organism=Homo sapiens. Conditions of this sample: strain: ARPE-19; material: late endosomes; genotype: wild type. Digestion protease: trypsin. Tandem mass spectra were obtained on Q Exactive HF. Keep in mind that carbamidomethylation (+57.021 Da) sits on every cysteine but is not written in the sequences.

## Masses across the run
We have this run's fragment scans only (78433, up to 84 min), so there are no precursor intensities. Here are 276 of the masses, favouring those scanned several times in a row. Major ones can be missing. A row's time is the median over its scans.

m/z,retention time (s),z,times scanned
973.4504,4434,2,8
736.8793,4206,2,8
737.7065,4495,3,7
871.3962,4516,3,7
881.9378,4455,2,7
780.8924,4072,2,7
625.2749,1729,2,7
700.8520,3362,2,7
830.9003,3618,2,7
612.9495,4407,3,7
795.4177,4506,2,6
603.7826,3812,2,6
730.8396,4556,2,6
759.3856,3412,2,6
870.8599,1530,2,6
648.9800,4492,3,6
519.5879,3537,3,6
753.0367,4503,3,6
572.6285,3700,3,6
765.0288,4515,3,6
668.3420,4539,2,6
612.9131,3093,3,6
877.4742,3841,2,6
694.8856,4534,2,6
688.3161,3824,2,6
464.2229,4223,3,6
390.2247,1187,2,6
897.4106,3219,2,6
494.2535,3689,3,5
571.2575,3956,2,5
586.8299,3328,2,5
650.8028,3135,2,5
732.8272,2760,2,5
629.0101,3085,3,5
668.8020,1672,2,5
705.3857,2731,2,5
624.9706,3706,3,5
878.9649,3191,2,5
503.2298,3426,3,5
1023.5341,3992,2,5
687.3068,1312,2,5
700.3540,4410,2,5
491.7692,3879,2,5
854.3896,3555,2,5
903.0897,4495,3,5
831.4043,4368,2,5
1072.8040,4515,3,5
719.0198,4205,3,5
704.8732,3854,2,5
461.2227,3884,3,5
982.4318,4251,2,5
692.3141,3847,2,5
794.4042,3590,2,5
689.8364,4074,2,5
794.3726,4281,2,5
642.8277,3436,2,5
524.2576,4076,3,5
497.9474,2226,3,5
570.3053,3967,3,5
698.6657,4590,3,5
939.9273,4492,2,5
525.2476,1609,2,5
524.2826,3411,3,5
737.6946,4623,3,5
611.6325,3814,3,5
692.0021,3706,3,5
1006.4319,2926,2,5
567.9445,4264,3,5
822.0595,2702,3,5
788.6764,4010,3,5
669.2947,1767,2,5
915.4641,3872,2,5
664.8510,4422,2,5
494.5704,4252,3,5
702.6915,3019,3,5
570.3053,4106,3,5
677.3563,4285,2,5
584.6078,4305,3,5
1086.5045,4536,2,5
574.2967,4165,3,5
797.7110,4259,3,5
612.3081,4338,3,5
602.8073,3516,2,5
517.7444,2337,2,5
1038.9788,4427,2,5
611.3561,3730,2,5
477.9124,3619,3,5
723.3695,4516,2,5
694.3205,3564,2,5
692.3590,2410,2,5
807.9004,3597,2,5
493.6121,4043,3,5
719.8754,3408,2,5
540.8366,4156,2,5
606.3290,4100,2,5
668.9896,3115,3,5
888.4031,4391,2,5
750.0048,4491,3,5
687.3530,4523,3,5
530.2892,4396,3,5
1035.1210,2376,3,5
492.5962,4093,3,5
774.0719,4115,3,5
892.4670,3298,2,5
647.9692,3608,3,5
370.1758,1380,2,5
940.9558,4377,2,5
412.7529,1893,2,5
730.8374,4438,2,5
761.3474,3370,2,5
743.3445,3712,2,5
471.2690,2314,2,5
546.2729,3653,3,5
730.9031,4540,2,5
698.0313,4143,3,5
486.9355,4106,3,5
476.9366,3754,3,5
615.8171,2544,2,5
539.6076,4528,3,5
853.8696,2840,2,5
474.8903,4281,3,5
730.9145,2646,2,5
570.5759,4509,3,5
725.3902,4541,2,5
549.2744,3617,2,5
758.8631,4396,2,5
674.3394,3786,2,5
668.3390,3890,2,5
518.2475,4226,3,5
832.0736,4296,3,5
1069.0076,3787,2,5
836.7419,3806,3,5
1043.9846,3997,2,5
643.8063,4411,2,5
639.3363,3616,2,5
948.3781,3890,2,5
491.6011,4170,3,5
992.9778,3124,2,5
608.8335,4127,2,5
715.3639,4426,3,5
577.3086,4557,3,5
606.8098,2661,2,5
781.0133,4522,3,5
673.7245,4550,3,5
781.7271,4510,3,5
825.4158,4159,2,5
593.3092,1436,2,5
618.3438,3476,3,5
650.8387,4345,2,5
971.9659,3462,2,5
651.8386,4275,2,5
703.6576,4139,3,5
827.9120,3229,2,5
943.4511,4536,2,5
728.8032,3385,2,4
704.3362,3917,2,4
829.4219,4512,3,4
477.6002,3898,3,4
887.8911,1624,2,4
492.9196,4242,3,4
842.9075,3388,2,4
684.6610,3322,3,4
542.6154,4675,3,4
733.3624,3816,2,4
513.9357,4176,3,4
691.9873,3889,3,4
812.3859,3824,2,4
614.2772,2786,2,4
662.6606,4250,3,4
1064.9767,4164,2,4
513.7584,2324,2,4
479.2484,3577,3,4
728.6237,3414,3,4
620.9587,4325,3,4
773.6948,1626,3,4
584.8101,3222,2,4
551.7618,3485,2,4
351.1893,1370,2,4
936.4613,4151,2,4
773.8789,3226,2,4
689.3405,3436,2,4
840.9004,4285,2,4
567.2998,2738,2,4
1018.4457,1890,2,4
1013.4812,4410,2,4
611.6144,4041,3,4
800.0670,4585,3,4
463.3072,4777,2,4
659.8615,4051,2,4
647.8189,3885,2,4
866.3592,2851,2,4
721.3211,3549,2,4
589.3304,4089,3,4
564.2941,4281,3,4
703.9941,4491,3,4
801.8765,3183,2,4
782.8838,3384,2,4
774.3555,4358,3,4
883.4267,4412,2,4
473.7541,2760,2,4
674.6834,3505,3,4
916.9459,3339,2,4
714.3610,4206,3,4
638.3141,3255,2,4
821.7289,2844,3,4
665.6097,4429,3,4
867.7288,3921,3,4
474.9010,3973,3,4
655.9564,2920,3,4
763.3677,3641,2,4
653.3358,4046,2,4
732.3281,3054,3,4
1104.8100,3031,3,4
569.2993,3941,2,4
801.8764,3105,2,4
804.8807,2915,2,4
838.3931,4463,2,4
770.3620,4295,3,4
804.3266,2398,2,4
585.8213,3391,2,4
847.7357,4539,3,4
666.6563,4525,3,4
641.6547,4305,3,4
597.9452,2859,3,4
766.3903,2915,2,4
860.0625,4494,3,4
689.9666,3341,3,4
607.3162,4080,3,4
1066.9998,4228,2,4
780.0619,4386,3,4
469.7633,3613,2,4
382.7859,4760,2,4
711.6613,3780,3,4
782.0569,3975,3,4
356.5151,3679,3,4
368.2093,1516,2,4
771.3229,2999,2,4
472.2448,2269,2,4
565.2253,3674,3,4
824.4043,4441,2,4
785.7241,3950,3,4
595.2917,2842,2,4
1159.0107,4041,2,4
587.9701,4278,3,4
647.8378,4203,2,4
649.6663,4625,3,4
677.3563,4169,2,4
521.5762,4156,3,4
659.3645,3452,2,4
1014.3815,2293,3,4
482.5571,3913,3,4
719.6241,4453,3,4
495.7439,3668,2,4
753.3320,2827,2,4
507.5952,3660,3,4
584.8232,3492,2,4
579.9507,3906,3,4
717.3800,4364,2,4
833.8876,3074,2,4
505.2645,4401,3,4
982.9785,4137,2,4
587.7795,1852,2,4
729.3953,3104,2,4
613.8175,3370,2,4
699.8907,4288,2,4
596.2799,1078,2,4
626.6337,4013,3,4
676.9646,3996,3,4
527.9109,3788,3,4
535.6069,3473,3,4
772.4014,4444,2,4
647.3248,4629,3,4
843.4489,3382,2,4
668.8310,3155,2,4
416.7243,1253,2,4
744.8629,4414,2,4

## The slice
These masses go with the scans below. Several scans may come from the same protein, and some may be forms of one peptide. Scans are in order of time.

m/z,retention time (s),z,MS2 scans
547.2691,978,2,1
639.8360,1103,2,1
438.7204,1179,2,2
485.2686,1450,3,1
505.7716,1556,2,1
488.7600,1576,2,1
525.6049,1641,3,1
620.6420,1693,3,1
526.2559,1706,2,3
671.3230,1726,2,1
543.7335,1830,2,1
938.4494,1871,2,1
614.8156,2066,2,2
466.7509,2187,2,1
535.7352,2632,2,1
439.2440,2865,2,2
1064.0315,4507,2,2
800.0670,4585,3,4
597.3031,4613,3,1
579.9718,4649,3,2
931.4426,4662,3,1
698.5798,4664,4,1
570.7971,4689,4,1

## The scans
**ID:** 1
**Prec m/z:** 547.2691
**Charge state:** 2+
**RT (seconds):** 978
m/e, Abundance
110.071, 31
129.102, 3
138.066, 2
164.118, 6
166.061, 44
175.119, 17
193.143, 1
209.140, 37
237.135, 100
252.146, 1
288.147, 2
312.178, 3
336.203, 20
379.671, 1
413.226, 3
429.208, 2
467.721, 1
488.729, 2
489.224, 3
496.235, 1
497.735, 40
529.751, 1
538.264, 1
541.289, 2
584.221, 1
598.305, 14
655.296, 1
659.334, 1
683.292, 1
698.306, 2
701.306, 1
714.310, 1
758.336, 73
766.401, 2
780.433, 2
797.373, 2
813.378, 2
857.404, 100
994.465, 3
Leading candidate: VHVCGQTHR - near certain, 99%
From: Myoferlin (MYOF, Q9NZM1)
Matched peaks: 110.07 immonium H, 175.12 y1+, 209.14 a2+, 237.14 b2+, 312.18 y2+, 336.20 b3+, 379.67 y6++, 413.23 y3+, 429.21 y7++, 488.73 y8-H2O++, 489.22 y8-NH3++, 496.24 b4+, 497.74 y8++, 538.26 p-H2O++, 541.29 y4+, 598.31 y5+, 758.34 y6+, 857.40 y7+, 994.47 y8+

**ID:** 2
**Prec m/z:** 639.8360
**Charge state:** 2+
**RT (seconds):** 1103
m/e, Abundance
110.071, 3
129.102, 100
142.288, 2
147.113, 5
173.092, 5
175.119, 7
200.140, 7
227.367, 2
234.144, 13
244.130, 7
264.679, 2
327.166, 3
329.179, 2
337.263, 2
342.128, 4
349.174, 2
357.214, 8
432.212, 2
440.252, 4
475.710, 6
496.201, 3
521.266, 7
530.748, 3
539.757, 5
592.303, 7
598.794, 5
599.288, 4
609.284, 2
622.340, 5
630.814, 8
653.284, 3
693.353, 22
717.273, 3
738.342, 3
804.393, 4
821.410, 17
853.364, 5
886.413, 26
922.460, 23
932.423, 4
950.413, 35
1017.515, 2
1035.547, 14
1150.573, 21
Leading candidate: KDLTQTASSTAR - near certain, 99%
From: Myoferlin (MYOF, Q9NZM1)
Matched peaks: 175.12 y1+, 244.13 b2+, 357.21 b3+, 440.25 b4-H2O+, 521.27 y5+, 592.30 y6+, 693.35 y7+, 804.39 y8-NH3+, 821.41 y8+, 922.46 y9+, 1035.55 y10+, 1150.57 y11+

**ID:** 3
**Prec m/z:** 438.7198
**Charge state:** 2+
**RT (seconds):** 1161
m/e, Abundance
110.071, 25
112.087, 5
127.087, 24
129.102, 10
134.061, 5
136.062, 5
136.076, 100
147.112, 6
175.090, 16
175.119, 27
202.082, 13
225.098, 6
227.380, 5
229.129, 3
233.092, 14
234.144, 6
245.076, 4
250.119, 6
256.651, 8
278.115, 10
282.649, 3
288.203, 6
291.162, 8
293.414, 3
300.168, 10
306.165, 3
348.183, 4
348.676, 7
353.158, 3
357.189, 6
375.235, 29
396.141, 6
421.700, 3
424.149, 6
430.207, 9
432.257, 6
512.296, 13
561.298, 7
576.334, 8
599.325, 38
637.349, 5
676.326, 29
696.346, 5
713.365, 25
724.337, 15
Leading candidate: YNSHSLR - near certain, 99%
From: Myoferlin (MYOF, Q9NZM1)
Matched peaks: 110.07 immonium H, 112.09 immonium R-NH3, 136.08 immonium Y, 175.12 y1+, 202.08 int(NS), 225.10 int(SH), 250.12 a2+, 256.65 y4++, 278.12 b2+, 288.20 y2+, 291.16 y5-H2O++, 300.17 y5++, 348.18 y6-H2O++, 348.68 y6-NH3++, 357.19 y6++, 375.24 y3+, 430.21 p-NH3++, 512.30 y4+, 599.33 y5+, 696.35 y6-NH3+, 713.37 y6+

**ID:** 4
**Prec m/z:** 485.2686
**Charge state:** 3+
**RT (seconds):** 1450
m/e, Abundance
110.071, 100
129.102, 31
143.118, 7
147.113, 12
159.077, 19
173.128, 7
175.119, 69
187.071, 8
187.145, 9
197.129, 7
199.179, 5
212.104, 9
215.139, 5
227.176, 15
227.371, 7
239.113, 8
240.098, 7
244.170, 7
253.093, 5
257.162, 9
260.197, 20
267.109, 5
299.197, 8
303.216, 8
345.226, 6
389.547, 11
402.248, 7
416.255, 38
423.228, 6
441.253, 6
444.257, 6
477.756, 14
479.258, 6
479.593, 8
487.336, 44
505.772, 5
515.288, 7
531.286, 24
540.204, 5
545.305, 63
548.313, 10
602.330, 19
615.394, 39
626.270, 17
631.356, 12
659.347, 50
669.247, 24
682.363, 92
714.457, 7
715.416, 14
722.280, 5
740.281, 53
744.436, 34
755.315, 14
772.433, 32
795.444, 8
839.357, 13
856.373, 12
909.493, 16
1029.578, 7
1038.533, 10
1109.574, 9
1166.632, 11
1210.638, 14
Leading candidate: SRSLSQIHEAAVR - near certain, 99%
From: Myoferlin (MYOF, Q9NZM1)
Matched peaks: 110.07 immonium H, 175.12 y1+, 239.11 int(HE-CO), 257.16 y2-NH3+, 267.11 int(HE), 345.23 y3+, 416.26 y4+, 444.26 b4+, 479.26 p-H2O+++, 479.59 p-NH3+++, 505.77 y9++, 531.29 b5+, 545.31 y5+, 631.36 a6+, 659.35 b6+, 682.36 y6+, 744.44 a7+, 772.43 b7+, 795.44 y7+, 909.49 b8+, 1038.53 b9+, 1109.57 b10+, 1210.64 y11+
Probable co-eluting peptide: DATHDEAVQALKR, 3+, precursor 485.25. Ions: 187.07 b2+, 303.22 y2+, 487.34 y4+, 540.20 b5+, 615.39 y5+, 669.25 b6+, 714.46 y6+, 740.28 b7+, 839.36 b8+, 1166.63 y10+

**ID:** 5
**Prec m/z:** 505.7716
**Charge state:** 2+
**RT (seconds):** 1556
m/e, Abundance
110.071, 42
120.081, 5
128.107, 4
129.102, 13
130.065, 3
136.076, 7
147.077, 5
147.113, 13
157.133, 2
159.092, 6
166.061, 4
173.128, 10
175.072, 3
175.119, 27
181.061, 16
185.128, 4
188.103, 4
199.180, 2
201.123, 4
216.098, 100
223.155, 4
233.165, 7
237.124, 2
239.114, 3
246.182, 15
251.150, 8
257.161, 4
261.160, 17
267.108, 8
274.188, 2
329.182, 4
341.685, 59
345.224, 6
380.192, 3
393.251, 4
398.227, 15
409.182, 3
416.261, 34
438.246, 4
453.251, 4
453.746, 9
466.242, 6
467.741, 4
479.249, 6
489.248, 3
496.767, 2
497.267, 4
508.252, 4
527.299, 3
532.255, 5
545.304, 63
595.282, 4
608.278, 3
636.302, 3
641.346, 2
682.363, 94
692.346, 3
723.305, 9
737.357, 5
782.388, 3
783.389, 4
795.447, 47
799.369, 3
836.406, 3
Compared with scan 4, this peptide measures about 443.26 Da lighter. The peaks in common include scan 4's y1+, y3+, y4+, y5+, y6+ and y7+. Shifted by that mass: that scan's b6+ to 216.10 (b2+ here), b7+ to 329.18 (b3+ here), b8+ to 466.24 (b4+ here), b9+ to 595.28 (b5+ here).
Leading candidate: SQIHEAAVR - near certain, 99%
From: Myoferlin (MYOF, Q9NZM1)
Matched peaks: 110.07 immonium H, 175.12 y1+, 188.10 a2+, 216.10 b2+, 223.16 int(IH-CO), 239.11 int(HE-CO), 251.15 int(IH), 257.16 y2-NH3+, 267.11 int(HE), 274.19 y2+, 329.18 b3+, 341.69 y6++, 345.22 y3+, 380.19 int(IHE), 398.23 y7++, 409.18 int(HEAA), 416.26 y4+, 438.25 a4+, 453.25 y8-H2O++, 453.75 y8-NH3++, 466.24 b4+, 496.77 p-H2O++, 508.25 int(QIHE), 545.30 y5+, 595.28 b5+, 682.36 y6+, 737.36 b7+, 795.45 y7+

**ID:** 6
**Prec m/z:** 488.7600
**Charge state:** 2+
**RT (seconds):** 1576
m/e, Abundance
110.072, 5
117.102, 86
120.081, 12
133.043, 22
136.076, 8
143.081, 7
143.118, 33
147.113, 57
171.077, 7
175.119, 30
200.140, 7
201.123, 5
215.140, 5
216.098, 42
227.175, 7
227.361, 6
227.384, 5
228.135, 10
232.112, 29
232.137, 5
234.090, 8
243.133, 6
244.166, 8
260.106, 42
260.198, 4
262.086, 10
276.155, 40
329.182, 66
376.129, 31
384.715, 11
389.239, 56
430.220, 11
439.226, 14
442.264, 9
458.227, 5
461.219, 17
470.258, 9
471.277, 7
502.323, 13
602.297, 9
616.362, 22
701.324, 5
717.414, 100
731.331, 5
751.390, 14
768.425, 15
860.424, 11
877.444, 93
Leading candidate: VCTNIIEK - near certain, 99%
From: Myoferlin (MYOF, Q9NZM1)
Matched peaks: 133.04 immonium C(cam), 147.11 y1+, 200.14 int(NI-CO), 215.14 int(IE-CO), 216.10 int(TN), 227.18 int(II), 228.14 int(NI), 232.11 a2+, 234.09 int(CT-CO), 243.13 int(IE), 260.11 b2+, 262.09 int(CT), 276.16 y2+, 329.18 int(TNI), 376.13 int(CTN), 389.24 y3+, 430.22 y7-H2O++, 439.23 y7++, 442.26 int(TNII), 470.26 int(NIIE), 502.32 y4+, 616.36 y5+, 717.41 y6+, 860.42 y7-NH3+, 877.44 y7+

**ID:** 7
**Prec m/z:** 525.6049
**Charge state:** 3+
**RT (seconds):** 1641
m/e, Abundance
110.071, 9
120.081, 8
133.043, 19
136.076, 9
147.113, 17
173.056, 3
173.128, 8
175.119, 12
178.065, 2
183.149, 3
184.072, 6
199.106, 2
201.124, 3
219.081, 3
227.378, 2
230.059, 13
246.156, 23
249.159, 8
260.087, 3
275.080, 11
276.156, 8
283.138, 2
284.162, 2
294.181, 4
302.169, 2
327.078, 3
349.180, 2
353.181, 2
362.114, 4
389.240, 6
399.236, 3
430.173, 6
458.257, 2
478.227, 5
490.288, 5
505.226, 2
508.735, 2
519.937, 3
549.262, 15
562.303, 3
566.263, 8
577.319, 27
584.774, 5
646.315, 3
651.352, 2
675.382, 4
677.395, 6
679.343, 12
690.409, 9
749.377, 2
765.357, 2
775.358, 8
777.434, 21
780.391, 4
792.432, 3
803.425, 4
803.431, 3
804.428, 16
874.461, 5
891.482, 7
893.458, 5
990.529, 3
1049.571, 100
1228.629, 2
Leading candidate: KM[+15.9949]APSETHGAAAIFK - near certain, 99%
From: Myoferlin (MYOF, Q9NZM1)
Matched peaks: 110.07 immonium H, 120.08 immonium F, 147.11 y1+, 294.18 y2+, 458.26 y9++, 478.23 b9++, 505.23 b10-NH3++, 519.94 p-NH3+++, 549.26 b11++, 584.77 b12++, 677.40 y7+, 1228.63 y12+

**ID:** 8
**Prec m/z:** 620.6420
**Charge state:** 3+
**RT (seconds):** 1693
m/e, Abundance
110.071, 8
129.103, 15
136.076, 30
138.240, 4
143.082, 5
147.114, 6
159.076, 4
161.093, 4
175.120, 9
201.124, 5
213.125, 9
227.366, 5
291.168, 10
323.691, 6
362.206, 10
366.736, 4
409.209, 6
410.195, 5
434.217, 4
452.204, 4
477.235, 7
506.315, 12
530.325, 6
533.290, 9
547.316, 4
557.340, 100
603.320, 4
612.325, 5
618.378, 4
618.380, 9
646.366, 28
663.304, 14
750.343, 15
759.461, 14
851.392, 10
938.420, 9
Leading candidate: IPAHQVLYSTSGEN[+0.9840]ASGK - very likely, 90%
From: Myoferlin (MYOF, Q9NZM1)
Matched peaks: 110.07 immonium H, 129.10 y1-H2O+, 136.08 immonium Y, 147.11 y1+, 201.12 b4-H2O++, 291.17 y3+, 323.69 b6++, 362.21 y4+, 434.22 int(PAHQ), 477.24 y5+, 533.29 int(PAHQV), 618.38 a6+, 646.37 b6+, 663.30 y7+, 750.34 y8+, 759.46 b7+, 851.39 y9+, 938.42 y10+

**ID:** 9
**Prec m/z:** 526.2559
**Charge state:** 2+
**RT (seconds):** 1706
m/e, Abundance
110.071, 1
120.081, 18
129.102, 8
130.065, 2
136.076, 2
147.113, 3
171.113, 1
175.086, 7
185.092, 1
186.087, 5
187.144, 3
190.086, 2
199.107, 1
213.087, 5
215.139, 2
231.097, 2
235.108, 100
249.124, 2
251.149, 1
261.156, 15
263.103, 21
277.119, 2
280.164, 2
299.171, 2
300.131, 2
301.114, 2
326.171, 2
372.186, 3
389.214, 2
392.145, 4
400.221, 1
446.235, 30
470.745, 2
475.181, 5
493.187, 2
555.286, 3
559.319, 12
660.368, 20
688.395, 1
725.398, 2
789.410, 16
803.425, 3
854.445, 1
Leading candidate: DFETIGQNK - near certain, 99%
From: Myoferlin (MYOF, Q9NZM1)
Matched peaks: 120.08 immonium F, 129.10 y1-H2O+, 147.11 y1+, 171.11 int(IG), 186.09 int(GQ), 187.14 int(TI-CO), 213.09 int(ET-H2O), 215.14 int(TI), 231.10 int(ET), 235.11 a2+, 249.12 int(FE-CO), 261.16 y2+, 263.10 b2+, 277.12 int(FE), 280.16 y5++, 299.17 int(IGQ), 300.13 int(GQN), 372.19 y3-NH3+, 389.21 y3+, 392.15 b3+, 400.22 int(TIGQ), 446.24 y4+, 475.18 b4-H2O+, 559.32 y5+, 660.37 y6+, 789.41 y7+

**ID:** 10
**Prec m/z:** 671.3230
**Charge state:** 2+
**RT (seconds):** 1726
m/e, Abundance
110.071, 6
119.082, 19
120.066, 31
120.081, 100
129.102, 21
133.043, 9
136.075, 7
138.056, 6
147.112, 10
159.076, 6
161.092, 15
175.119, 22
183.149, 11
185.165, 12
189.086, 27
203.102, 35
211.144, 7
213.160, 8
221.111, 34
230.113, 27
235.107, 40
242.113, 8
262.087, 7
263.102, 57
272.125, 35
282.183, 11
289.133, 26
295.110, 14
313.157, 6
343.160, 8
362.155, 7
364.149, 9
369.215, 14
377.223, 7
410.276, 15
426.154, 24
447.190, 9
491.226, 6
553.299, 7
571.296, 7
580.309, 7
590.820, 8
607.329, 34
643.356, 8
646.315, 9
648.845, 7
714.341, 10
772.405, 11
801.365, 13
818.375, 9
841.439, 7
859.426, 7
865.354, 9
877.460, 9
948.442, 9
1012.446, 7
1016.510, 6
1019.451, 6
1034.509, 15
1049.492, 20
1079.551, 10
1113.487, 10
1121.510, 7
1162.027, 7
Leading candidate: FDTTCKPLASTT - near certain, 99%
From: Myoferlin (MYOF, Q9NZM1)
Matched peaks: 120.07 y1+, 120.08 immonium F, 133.04 immonium C(cam), 203.10 y2-H2O+, 221.11 y2+, 235.11 a2+, 263.10 b2+, 282.18 int(PLA), 364.15 b3+, 369.22 int(PLAS), 410.28 int(KPLA), 447.19 b4-H2O+, 491.23 int(TTCK), 859.43 y8-H2O+, 877.46 y8+, 1034.51 b9+, 1079.55 y10+, 1121.51 b10+

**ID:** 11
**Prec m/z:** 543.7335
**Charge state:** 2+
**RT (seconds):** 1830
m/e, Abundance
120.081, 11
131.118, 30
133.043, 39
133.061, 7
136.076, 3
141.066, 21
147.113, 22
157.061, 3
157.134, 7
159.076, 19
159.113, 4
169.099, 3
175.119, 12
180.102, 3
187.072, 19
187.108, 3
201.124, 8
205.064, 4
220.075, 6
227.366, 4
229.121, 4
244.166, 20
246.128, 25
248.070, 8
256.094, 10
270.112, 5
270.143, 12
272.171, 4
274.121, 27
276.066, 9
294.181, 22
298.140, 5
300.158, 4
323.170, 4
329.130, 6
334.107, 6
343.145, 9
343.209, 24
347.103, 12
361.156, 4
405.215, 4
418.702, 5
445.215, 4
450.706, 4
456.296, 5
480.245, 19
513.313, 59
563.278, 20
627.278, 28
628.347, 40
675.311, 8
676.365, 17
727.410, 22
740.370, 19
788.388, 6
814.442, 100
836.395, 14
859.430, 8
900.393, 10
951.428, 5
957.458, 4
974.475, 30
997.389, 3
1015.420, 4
Leading candidate: ADCLM[+15.9949]GEFK - near certain, 99%
From: Myoferlin (MYOF, Q9NZM1)
Matched peaks: 120.08 immonium F, 133.04 immonium C(cam), 147.11 y1+, 159.08 a2+, 187.07 b2+, 294.18 y2+, 334.11 int(M[+15.9949]GE), 347.10 b3+, 405.22 y3-H2O+, 418.70 y7-CH4SO++, 450.71 y7++, 480.25 y4+, 627.28 y5+, 676.37 y6-CH4SO+, 740.37 y6+, 836.40 y7-CH4SO+, 900.39 y7+, 951.43 y8-CH4SO+, 1015.42 y8+
Probable co-eluting peptide: ICSVDGIPAR, 2+, precursor 544.28. Ions: 175.12 y1+, 274.12 b2+, 343.21 y3+, 361.16 b3+, 456.30 y4+, 513.31 y5+, 727.41 y7+, 814.44 y8+, 974.48 y9+

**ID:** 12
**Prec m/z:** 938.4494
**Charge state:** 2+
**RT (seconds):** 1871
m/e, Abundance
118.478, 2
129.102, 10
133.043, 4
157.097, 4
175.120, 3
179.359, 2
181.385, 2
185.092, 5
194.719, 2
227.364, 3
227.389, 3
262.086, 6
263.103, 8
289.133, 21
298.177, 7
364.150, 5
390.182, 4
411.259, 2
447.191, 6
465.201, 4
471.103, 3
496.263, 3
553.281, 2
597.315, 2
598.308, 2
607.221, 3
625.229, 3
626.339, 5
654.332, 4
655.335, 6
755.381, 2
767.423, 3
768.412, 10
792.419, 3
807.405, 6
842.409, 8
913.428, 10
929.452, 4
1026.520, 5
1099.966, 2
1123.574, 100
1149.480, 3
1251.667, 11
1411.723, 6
Against scan 10, the neutral mass is about 534.25 Da heavier. Shared peaks include that scan's b2+ and b3+. Shifted by that mass: that scan's y1+ to 654.33 (y5+ here), y2+ to 755.38 (y6+ here), y8+ to 1411.72 (y12+ here).
Leading candidate: FDTTCKPLASTTQYSR - near certain, 99%
From: Myoferlin (MYOF, Q9NZM1)
Matched peaks: 133.04 immonium C(cam), 175.12 y1+, 262.09 int(TC), 263.10 b2+, 289.13 int(CK), 364.15 b3+, 390.18 int(TCK), 447.19 b4-H2O+, 465.20 b4+, 553.28 y4+, 607.22 b5-H2O+, 625.23 b5+, 626.34 y11++, 654.33 y5+, 755.38 y6+, 807.41 y14++, 842.41 y7+, 913.43 y8+, 929.45 p-H2O++, 1026.52 y9+, 1123.57 y10+, 1251.67 y11+, 1411.72 y12+

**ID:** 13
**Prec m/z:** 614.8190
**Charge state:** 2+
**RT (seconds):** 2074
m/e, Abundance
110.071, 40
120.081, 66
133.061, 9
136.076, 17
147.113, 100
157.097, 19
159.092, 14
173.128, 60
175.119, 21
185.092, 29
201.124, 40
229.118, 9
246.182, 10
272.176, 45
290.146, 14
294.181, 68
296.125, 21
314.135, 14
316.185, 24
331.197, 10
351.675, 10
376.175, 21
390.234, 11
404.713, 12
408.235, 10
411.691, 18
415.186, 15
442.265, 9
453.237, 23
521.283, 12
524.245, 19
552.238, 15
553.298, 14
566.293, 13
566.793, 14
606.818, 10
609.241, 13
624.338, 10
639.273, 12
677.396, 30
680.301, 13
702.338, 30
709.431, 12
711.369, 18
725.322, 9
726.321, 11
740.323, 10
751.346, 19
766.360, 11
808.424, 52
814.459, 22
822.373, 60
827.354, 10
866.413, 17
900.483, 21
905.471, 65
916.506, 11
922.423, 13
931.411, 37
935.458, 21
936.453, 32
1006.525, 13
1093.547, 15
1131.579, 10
Relative to scan 7, this peptide measures about 346.17 Da lighter. Recurring here: scan 7's y1+, y2+ and y7+. Moved by the same mass, divided by the ion's charge: that scan's b11++ to 376.18 (b8++ here), b12++ to 411.69 (b9++ here).
Leading candidate: PSETHGAAAIFK - near certain, 99%
From: Myoferlin (MYOF, Q9NZM1)
Matched peaks: 110.07 immonium H, 120.08 immonium F, 147.11 y1+, 157.10 a2+, 185.09 b2+, 294.18 y2+, 296.13 b3-H2O+, 314.14 b3+, 376.18 b8++, 390.23 y3-NH3+, 411.69 b9++, 415.19 b4+, 524.25 a5+, 552.24 b5+, 566.29 y11++, 566.79 y11++ 13C, 677.40 y7+, 680.30 b7+, 814.46 y8+, 822.37 b9+, 935.46 b10+, 1131.58 y11+

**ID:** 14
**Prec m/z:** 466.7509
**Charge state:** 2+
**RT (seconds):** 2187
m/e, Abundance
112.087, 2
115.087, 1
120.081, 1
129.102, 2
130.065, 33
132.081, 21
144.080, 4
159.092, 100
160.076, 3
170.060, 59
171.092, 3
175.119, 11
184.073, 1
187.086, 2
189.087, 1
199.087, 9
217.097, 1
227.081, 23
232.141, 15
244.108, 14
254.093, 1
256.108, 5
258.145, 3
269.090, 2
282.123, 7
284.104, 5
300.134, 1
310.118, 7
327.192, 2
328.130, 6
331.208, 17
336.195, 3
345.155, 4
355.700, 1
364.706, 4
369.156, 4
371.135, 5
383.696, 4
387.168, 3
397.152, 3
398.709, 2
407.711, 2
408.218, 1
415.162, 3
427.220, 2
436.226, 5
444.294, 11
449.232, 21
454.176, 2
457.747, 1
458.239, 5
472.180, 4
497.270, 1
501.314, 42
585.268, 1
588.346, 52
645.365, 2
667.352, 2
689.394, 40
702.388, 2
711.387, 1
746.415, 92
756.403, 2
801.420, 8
Leading candidate: WGTSGLVGR - near certain, 99%
From: Myoferlin (MYOF, Q9NZM1)
Matched peaks: 112.09 immonium R-NH3, 159.09 immonium W, 175.12 y1+, 189.09 int(TS), 232.14 y2+, 244.11 b2+, 258.15 int(SGL), 331.21 y3+, 336.20 y7-H2O++, 345.16 b3+, 364.71 y8-H2O++, 444.29 y4+, 457.75 p-H2O++, 458.24 p-NH3++, 501.31 y5+, 588.35 y6+, 689.39 y7+, 746.42 y8+

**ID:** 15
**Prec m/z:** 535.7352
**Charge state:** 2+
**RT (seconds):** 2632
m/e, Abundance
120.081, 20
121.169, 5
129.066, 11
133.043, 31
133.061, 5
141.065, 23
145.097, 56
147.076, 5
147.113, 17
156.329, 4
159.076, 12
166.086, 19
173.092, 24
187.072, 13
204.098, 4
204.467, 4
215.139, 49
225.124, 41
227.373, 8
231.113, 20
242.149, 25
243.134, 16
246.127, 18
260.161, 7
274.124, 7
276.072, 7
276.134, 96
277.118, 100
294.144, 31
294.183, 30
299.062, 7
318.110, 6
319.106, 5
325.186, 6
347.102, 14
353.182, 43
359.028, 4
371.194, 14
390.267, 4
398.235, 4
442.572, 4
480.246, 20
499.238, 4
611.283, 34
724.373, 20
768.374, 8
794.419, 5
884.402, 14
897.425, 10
Relative to scan 11, this peptide measures about 16.00 Da lighter. The peaks in common include scan 11's b2+, b3+, y1+, y2+ and y4+. Shifted by that mass: that scan's y5+ to 611.28, y6+ to 724.37, y7+ to 884.40.
Leading candidate: ADCLMGEFK - near certain, 99%
From: Myoferlin (MYOF, Q9NZM1)
Matched peaks: 120.08 immonium F, 133.04 immonium C(cam), 147.11 y1+, 159.08 a2+, 187.07 b2+, 294.18 y2+, 318.11 int(MGE), 319.11 a3+, 347.10 b3+, 480.25 y4+, 611.28 y5+, 724.37 y6+, 884.40 y7+

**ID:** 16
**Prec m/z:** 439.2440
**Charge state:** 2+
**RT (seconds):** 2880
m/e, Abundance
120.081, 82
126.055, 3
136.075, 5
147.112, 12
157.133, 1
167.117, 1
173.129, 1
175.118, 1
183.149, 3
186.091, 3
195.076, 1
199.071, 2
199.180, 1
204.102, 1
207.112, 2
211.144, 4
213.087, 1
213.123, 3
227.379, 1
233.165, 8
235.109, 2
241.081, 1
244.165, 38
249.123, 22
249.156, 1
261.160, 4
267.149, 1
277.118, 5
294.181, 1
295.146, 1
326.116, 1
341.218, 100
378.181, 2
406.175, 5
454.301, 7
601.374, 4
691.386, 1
Leading candidate: EFFLPPK - near certain, 99%
From: Myoferlin (MYOF, Q9NZM1)
Matched peaks: 120.08 immonium F, 147.11 y1+, 183.15 int(LP-CO), 211.14 int(LP), 233.17 int(FL-CO), 244.17 y2+, 249.12 a2+, 261.16 int(FL), 267.15 int(FF-CO), 277.12 b2+, 295.15 int(FF), 341.22 y3+, 406.18 b3-H2O+, 454.30 y4+, 601.37 y5+

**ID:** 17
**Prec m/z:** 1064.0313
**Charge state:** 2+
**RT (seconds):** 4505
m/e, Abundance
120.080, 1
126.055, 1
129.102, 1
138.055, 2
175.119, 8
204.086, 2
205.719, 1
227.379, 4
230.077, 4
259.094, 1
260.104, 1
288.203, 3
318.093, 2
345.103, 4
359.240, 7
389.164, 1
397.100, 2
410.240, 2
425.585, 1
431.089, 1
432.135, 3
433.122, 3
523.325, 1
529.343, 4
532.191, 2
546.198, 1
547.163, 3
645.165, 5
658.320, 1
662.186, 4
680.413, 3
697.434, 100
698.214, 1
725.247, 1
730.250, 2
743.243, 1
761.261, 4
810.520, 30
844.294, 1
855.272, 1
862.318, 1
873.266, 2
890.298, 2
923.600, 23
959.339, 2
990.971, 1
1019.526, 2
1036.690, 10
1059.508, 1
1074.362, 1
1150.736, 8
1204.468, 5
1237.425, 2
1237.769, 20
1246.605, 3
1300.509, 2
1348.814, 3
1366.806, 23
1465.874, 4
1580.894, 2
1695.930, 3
Leading candidate: DNDSDDVESNLLLPAGIALR - near certain, 99%
From: Myoferlin (MYOF, Q9NZM1)
Matched peaks: 175.12 y1+, 230.08 b2+, 288.20 y2+, 318.09 int(DSD), 345.10 b3+, 359.24 y3+, 410.24 int(PAGIA), 432.14 b4+, 433.12 int(DSDD), 523.33 int(PAGIAL), 529.34 y5+, 547.16 b5+, 645.17 b6-NH3+, 662.19 b6+, 680.41 y7-NH3+, 697.43 y7+, 743.24 b7-H2O+, 761.26 b7+, 810.52 y8+, 873.27 b8-NH3+, 890.30 b8+, 923.60 y9+, 1036.69 y10+, 1074.36 b10-NH3+, 1150.74 y11+, 1204.47 b11+, 1237.77 y12+, 1300.51 b12-NH3+, 1366.81 y13+, 1465.87 y14+, 1580.89 y15+, 1695.93 y16+

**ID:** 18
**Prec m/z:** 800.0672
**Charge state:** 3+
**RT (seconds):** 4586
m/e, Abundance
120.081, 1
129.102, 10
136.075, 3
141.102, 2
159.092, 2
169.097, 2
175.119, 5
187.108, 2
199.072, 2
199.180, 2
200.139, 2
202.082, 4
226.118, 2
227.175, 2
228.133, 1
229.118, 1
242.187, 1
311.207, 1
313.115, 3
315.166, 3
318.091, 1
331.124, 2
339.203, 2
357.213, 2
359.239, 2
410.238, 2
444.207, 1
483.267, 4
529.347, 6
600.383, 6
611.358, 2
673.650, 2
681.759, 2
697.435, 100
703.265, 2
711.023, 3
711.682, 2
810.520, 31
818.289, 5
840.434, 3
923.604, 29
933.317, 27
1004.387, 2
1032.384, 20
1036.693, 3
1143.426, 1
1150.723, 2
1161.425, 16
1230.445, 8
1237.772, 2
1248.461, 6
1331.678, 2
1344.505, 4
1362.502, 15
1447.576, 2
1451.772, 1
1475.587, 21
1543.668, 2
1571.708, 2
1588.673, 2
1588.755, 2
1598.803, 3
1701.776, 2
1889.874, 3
Against scan 17, this peptide measures about 271.13 Da heavier. Recurring here: scan 17's y3+, y5+, y7+, y8+, y9+, y10+, y11+ and y12+. Shifted by that mass: scan 17's b4+ to 703.27 (b6+ here), b5+ to 818.29 (b7+ here), b6+ to 933.32 (b8+ here), b7+ to 1032.38 (b9+ here), b8+ to 1161.43 (b10+ here).
Leading candidate: DRDNDSDDVESNLLLPAGIALR - near certain, 99%
From: Myoferlin (MYOF, Q9NZM1)
Matched peaks: 141.10 int(PA-CO), 169.10 int(PA), 175.12 y1+, 199.18 int(LL-CO), 200.14 int(NL-CO), 202.08 int(SN), 226.12 int(PAG), 227.18 int(LL), 228.13 int(NL), 229.12 int(VE), 313.12 int(ESN-H2O), 315.17 int(SNL), 318.09 int(DSD), 331.12 int(ESN), 339.20 int(LPAG), 359.24 y3+, 410.24 int(PAGIA), 444.21 int(ESNL), 529.35 y5+, 600.38 y6+, 681.76 b12++, 697.44 y7+, 703.27 b6+, 810.52 y8+, 818.29 b7+, 923.60 y9+, 933.32 b8+, 1004.39 a9+, 1032.38 b9+, 1036.69 y10+, 1143.43 b10-H2O+, 1150.72 y11+, 1161.43 b10+, 1230.45 b11-H2O+, 1237.77 y12+, 1248.46 b11+, 1344.51 b12-H2O+, 1362.50 b12+, 1475.59 b13+, 1588.67 b14+, 1701.78 b15+

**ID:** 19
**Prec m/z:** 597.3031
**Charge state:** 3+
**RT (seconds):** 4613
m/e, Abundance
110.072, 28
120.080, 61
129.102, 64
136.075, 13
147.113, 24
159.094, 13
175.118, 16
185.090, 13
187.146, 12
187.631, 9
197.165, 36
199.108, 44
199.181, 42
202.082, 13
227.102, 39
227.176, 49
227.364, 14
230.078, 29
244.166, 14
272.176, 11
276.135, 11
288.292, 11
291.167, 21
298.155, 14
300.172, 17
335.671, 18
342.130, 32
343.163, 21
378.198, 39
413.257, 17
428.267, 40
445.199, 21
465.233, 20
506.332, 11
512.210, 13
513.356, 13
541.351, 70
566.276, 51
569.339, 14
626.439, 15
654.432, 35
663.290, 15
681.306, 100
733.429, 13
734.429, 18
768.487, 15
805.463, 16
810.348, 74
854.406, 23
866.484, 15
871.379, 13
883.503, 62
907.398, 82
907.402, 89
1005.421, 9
Leading candidate: KWLLLNDPEDTSSGSK - near certain, 99%
From: Myoferlin (MYOF, Q9NZM1)
Matched peaks: 129.10 y1-H2O+, 147.11 y1+, 159.09 immonium W, 199.11 int(PE-CO), 199.18 int(LL-CO), 202.08 int(ND-CO), 227.10 int(PE), 227.18 int(LL), 230.08 int(ND), 272.18 int(WL-CO), 291.17 y3+, 298.16 b2-NH3+, 300.17 int(WL), 342.13 int(DPE), 343.16 int(LND), 378.20 y4+, 413.26 int(WLL), 428.27 b3+, 445.20 y9-H2O++, 465.23 y5+, 513.36 a4+, 541.35 b4+, 566.28 y6+, 626.44 a5+, 654.43 b5+, 663.29 y7-H2O+, 681.31 y7+, 810.35 y8+, 866.48 b7-NH3+, 883.50 b7+, 907.40 y9+

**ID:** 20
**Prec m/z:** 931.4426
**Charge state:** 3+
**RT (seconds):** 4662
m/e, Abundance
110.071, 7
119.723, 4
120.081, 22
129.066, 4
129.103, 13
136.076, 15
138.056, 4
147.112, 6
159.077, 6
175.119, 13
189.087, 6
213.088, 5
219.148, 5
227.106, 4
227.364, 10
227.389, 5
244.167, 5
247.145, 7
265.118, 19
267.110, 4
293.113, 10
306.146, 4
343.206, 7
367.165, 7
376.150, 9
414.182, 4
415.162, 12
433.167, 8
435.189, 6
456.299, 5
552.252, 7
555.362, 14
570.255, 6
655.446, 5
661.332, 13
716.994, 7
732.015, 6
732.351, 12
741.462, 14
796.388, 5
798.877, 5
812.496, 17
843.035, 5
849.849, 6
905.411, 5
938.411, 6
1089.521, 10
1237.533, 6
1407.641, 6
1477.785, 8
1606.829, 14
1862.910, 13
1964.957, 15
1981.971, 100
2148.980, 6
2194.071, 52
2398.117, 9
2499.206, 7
Leading candidate: EYTGFPDPYDELNTGKGEGVAYRGR as its M+1 isotope - very likely, 90%
From: Myoferlin (MYOF, Q9NZM1)
Matched peaks: 120.08 immonium F, 136.08 immonium Y, 159.08 int(TG), 175.12 y1+, 213.09 int(PD), 265.12 a2+, 293.11 b2+, 306.15 int(TGF), 376.15 b3-H2O+, 433.17 b4-H2O+, 1477.79 y14+, 1606.83 y15+, 1964.96 y18-NH3+, 1981.97 y18+, 2194.07 y20+, 2499.21 y23+

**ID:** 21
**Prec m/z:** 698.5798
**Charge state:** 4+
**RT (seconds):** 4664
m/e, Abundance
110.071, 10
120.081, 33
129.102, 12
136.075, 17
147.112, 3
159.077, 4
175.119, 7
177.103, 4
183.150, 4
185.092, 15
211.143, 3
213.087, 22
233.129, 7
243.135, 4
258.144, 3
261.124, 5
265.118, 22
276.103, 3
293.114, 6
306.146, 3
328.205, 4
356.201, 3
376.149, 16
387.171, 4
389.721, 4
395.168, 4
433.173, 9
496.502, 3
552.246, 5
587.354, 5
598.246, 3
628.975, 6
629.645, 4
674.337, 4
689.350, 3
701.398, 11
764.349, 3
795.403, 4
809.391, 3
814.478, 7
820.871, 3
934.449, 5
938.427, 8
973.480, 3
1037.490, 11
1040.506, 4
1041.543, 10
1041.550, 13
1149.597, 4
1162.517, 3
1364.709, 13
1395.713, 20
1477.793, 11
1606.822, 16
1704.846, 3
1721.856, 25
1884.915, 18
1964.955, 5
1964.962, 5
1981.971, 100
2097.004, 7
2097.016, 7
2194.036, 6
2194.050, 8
Leading candidate: EYTGFPDPYDELNTGKGEGVAYRGR - near certain, 99%
From: Myoferlin (MYOF, Q9NZM1)
Matched peaks: 120.08 immonium F, 136.08 immonium Y, 159.08 int(TG), 175.12 y1+, 185.09 int(PD-CO), 213.09 int(PD), 233.13 int(PY-CO), 243.14 int(EL), 261.12 int(PY), 265.12 a2+, 293.11 b2+, 306.15 int(TGF), 376.15 b3-H2O+, 389.72 y7++, 433.17 b4-H2O+, 598.25 b5+, 628.98 y17+++, 674.34 y13-NH3++, 795.40 y15-NH3++, 934.45 y17-NH3++, 1040.51 y19-NH3++, 1149.60 y11+, 1364.71 y13+, 1477.79 y14+, 1606.82 y15+, 1704.85 y16-NH3+, 1721.86 y16+, 1884.92 y17+, 1964.96 y18-NH3+, 1981.97 y18+, 2097.00 y19+, 2194.05 y20+

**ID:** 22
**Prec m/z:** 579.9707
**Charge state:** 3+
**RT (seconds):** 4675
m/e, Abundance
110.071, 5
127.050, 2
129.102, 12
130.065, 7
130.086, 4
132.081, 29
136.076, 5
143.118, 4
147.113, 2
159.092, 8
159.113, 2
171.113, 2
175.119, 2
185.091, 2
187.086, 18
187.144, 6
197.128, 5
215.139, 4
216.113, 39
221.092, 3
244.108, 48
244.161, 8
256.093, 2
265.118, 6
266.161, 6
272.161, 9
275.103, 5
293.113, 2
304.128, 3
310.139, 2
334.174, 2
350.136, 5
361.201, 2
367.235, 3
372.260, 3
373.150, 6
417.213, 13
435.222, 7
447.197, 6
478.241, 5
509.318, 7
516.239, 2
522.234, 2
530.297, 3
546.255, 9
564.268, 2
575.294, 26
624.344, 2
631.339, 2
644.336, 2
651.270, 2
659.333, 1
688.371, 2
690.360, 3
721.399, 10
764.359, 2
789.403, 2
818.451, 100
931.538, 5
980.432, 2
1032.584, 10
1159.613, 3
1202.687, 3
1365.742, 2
Leading candidate: GWEYGITIPPDHKPK - near certain, 99%
From: Myoferlin (MYOF, Q9NZM1)
Matched peaks: 110.07 immonium H, 129.10 y1-H2O+, 130.09 y1-NH3+, 136.08 immonium Y, 143.12 int(GI-CO), 147.11 y1+, 159.09 immonium W, 171.11 int(GI), 187.14 int(IT-CO), 197.13 int(IT-H2O), 215.14 int(IT), 216.11 a2+, 221.09 int(YG), 244.11 b2+, 244.16 y2+, 265.12 int(EY-CO), 266.16 int(HK), 272.16 int(GIT), 275.10 int(EY-H2O), 293.11 int(EY), 310.14 int(PPD), 334.17 int(YGI), 350.14 int(EYG), 361.20 y6++, 372.26 y3+, 373.15 b3+, 435.22 int(YGIT), 447.20 int(PPDH), 478.24 int(PDHK), 509.32 y4+, 575.29 int(PPDHK), 624.34 y5+, 721.40 y6+, 818.45 y7+, 931.54 y8+, 1032.58 y9+, 1202.69 y11+, 1365.74 y12+
Probable co-eluting peptide: TREELKDTLESEMR, 3+, precursor 579.62. Ions: 175.12 y1+, 516.24 b4+, 522.23 y4+, 764.36 y6+, 980.43 y8+

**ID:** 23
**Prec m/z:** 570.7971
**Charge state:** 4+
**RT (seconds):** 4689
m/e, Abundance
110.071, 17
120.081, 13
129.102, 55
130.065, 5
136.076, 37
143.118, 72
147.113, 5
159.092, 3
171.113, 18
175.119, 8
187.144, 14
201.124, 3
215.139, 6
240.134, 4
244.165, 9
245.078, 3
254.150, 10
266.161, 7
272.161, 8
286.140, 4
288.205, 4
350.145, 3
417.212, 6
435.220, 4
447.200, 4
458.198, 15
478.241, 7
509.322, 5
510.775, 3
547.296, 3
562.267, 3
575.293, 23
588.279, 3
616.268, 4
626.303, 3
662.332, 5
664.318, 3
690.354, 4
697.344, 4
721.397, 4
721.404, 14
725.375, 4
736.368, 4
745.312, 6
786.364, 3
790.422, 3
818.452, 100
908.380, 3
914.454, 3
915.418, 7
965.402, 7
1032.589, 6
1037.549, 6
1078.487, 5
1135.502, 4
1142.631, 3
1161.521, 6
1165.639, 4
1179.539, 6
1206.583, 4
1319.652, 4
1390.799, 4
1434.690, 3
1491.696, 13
Relative to scan 22, the neutral mass is about 542.27 Da heavier. The peaks in common include that scan's y1+, y2+, y4+, y6+, y7+ and y9+. Moved by the same mass: that scan's b3+ to 915.42 (b8+ here).
Leading candidate: AVDEKGWEYGITIPPDHKPK - near certain, 99%
From: Myoferlin (MYOF, Q9NZM1)
Matched peaks: 110.07 immonium H, 129.10 y1-H2O+, 136.08 immonium Y, 143.12 a2+, 147.11 y1+, 159.09 immonium W, 171.11 b2+, 187.14 int(IT-CO), 215.14 int(IT), 244.17 y2+, 245.08 int(DE), 254.15 int(GIT-H2O), 266.16 int(HK), 272.16 int(GIT), 286.14 b3+, 350.15 int(PDH), 435.22 int(YGIT), 447.20 int(PPDH), 478.24 int(PDHK), 509.32 y4+, 575.29 int(PPDHK), 721.40 y6+, 818.45 y7+, 915.42 b8+, 1032.59 y9+, 1078.49 b9+, 1135.50 b10+

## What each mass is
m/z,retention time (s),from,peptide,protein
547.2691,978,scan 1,VHVCGQTHR,MYOF
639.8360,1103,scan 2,KDLTQTASSTAR,MYOF
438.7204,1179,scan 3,YNSHSLR,MYOF
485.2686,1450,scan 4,SRSLSQIHEAAVR,MYOF
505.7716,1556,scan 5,SQIHEAAVR,MYOF
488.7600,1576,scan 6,VCTNIIEK,MYOF
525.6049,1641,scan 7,KM[+15.9949]APSETHGAAAIFK,MYOF
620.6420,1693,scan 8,IPAHQVLYSTSGEN[+0.9840]ASGK,MYOF
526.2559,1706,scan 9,DFETIGQNK,MYOF
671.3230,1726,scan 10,FDTTCKPLASTT,MYOF
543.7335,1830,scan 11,ADCLM[+15.9949]GEFK,MYOF
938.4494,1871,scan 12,FDTTCKPLASTTQYSR,MYOF
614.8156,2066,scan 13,PSETHGAAAIFK,MYOF
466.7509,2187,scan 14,WGTSGLVGR,MYOF
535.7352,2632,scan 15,ADCLMGEFK,MYOF
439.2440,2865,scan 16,EFFLPPK,MYOF
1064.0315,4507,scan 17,DNDSDDVESNLLLPAGIALR,MYOF
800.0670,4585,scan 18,DRDNDSDDVESNLLLPAGIALR,MYOF
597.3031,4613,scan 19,KWLLLNDPEDTSSGSK,MYOF
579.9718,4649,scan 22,GWEYGITIPPDHKPK,MYOF
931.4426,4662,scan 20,EYTGFPDPYDELNTGKGEGVAYRGR as its M+1 isotope,MYOF
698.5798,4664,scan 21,EYTGFPDPYDELNTGKGEGVAYRGR,MYOF
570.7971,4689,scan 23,AVDEKGWEYGITIPPDHKPK,MYOF

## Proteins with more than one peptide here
- Scans 1, 2, 3, 4, 5, 6, 7, 8, 9, 10, 11, 12, 13, 14, 15, 16, 17, 18, 19, 20, 21, 22 and 23: 21 peptides of Myoferlin (MYOF, Q9NZM1). These scans cover residues 71-79, 222-230, 266-281, 298-313, 335-356, 408-415, 512-536, 606-621, 727-739, 791-808, 874-882, 897-903, 987-1006, 1029-1040 and 1079-1093 of its 2061 residues.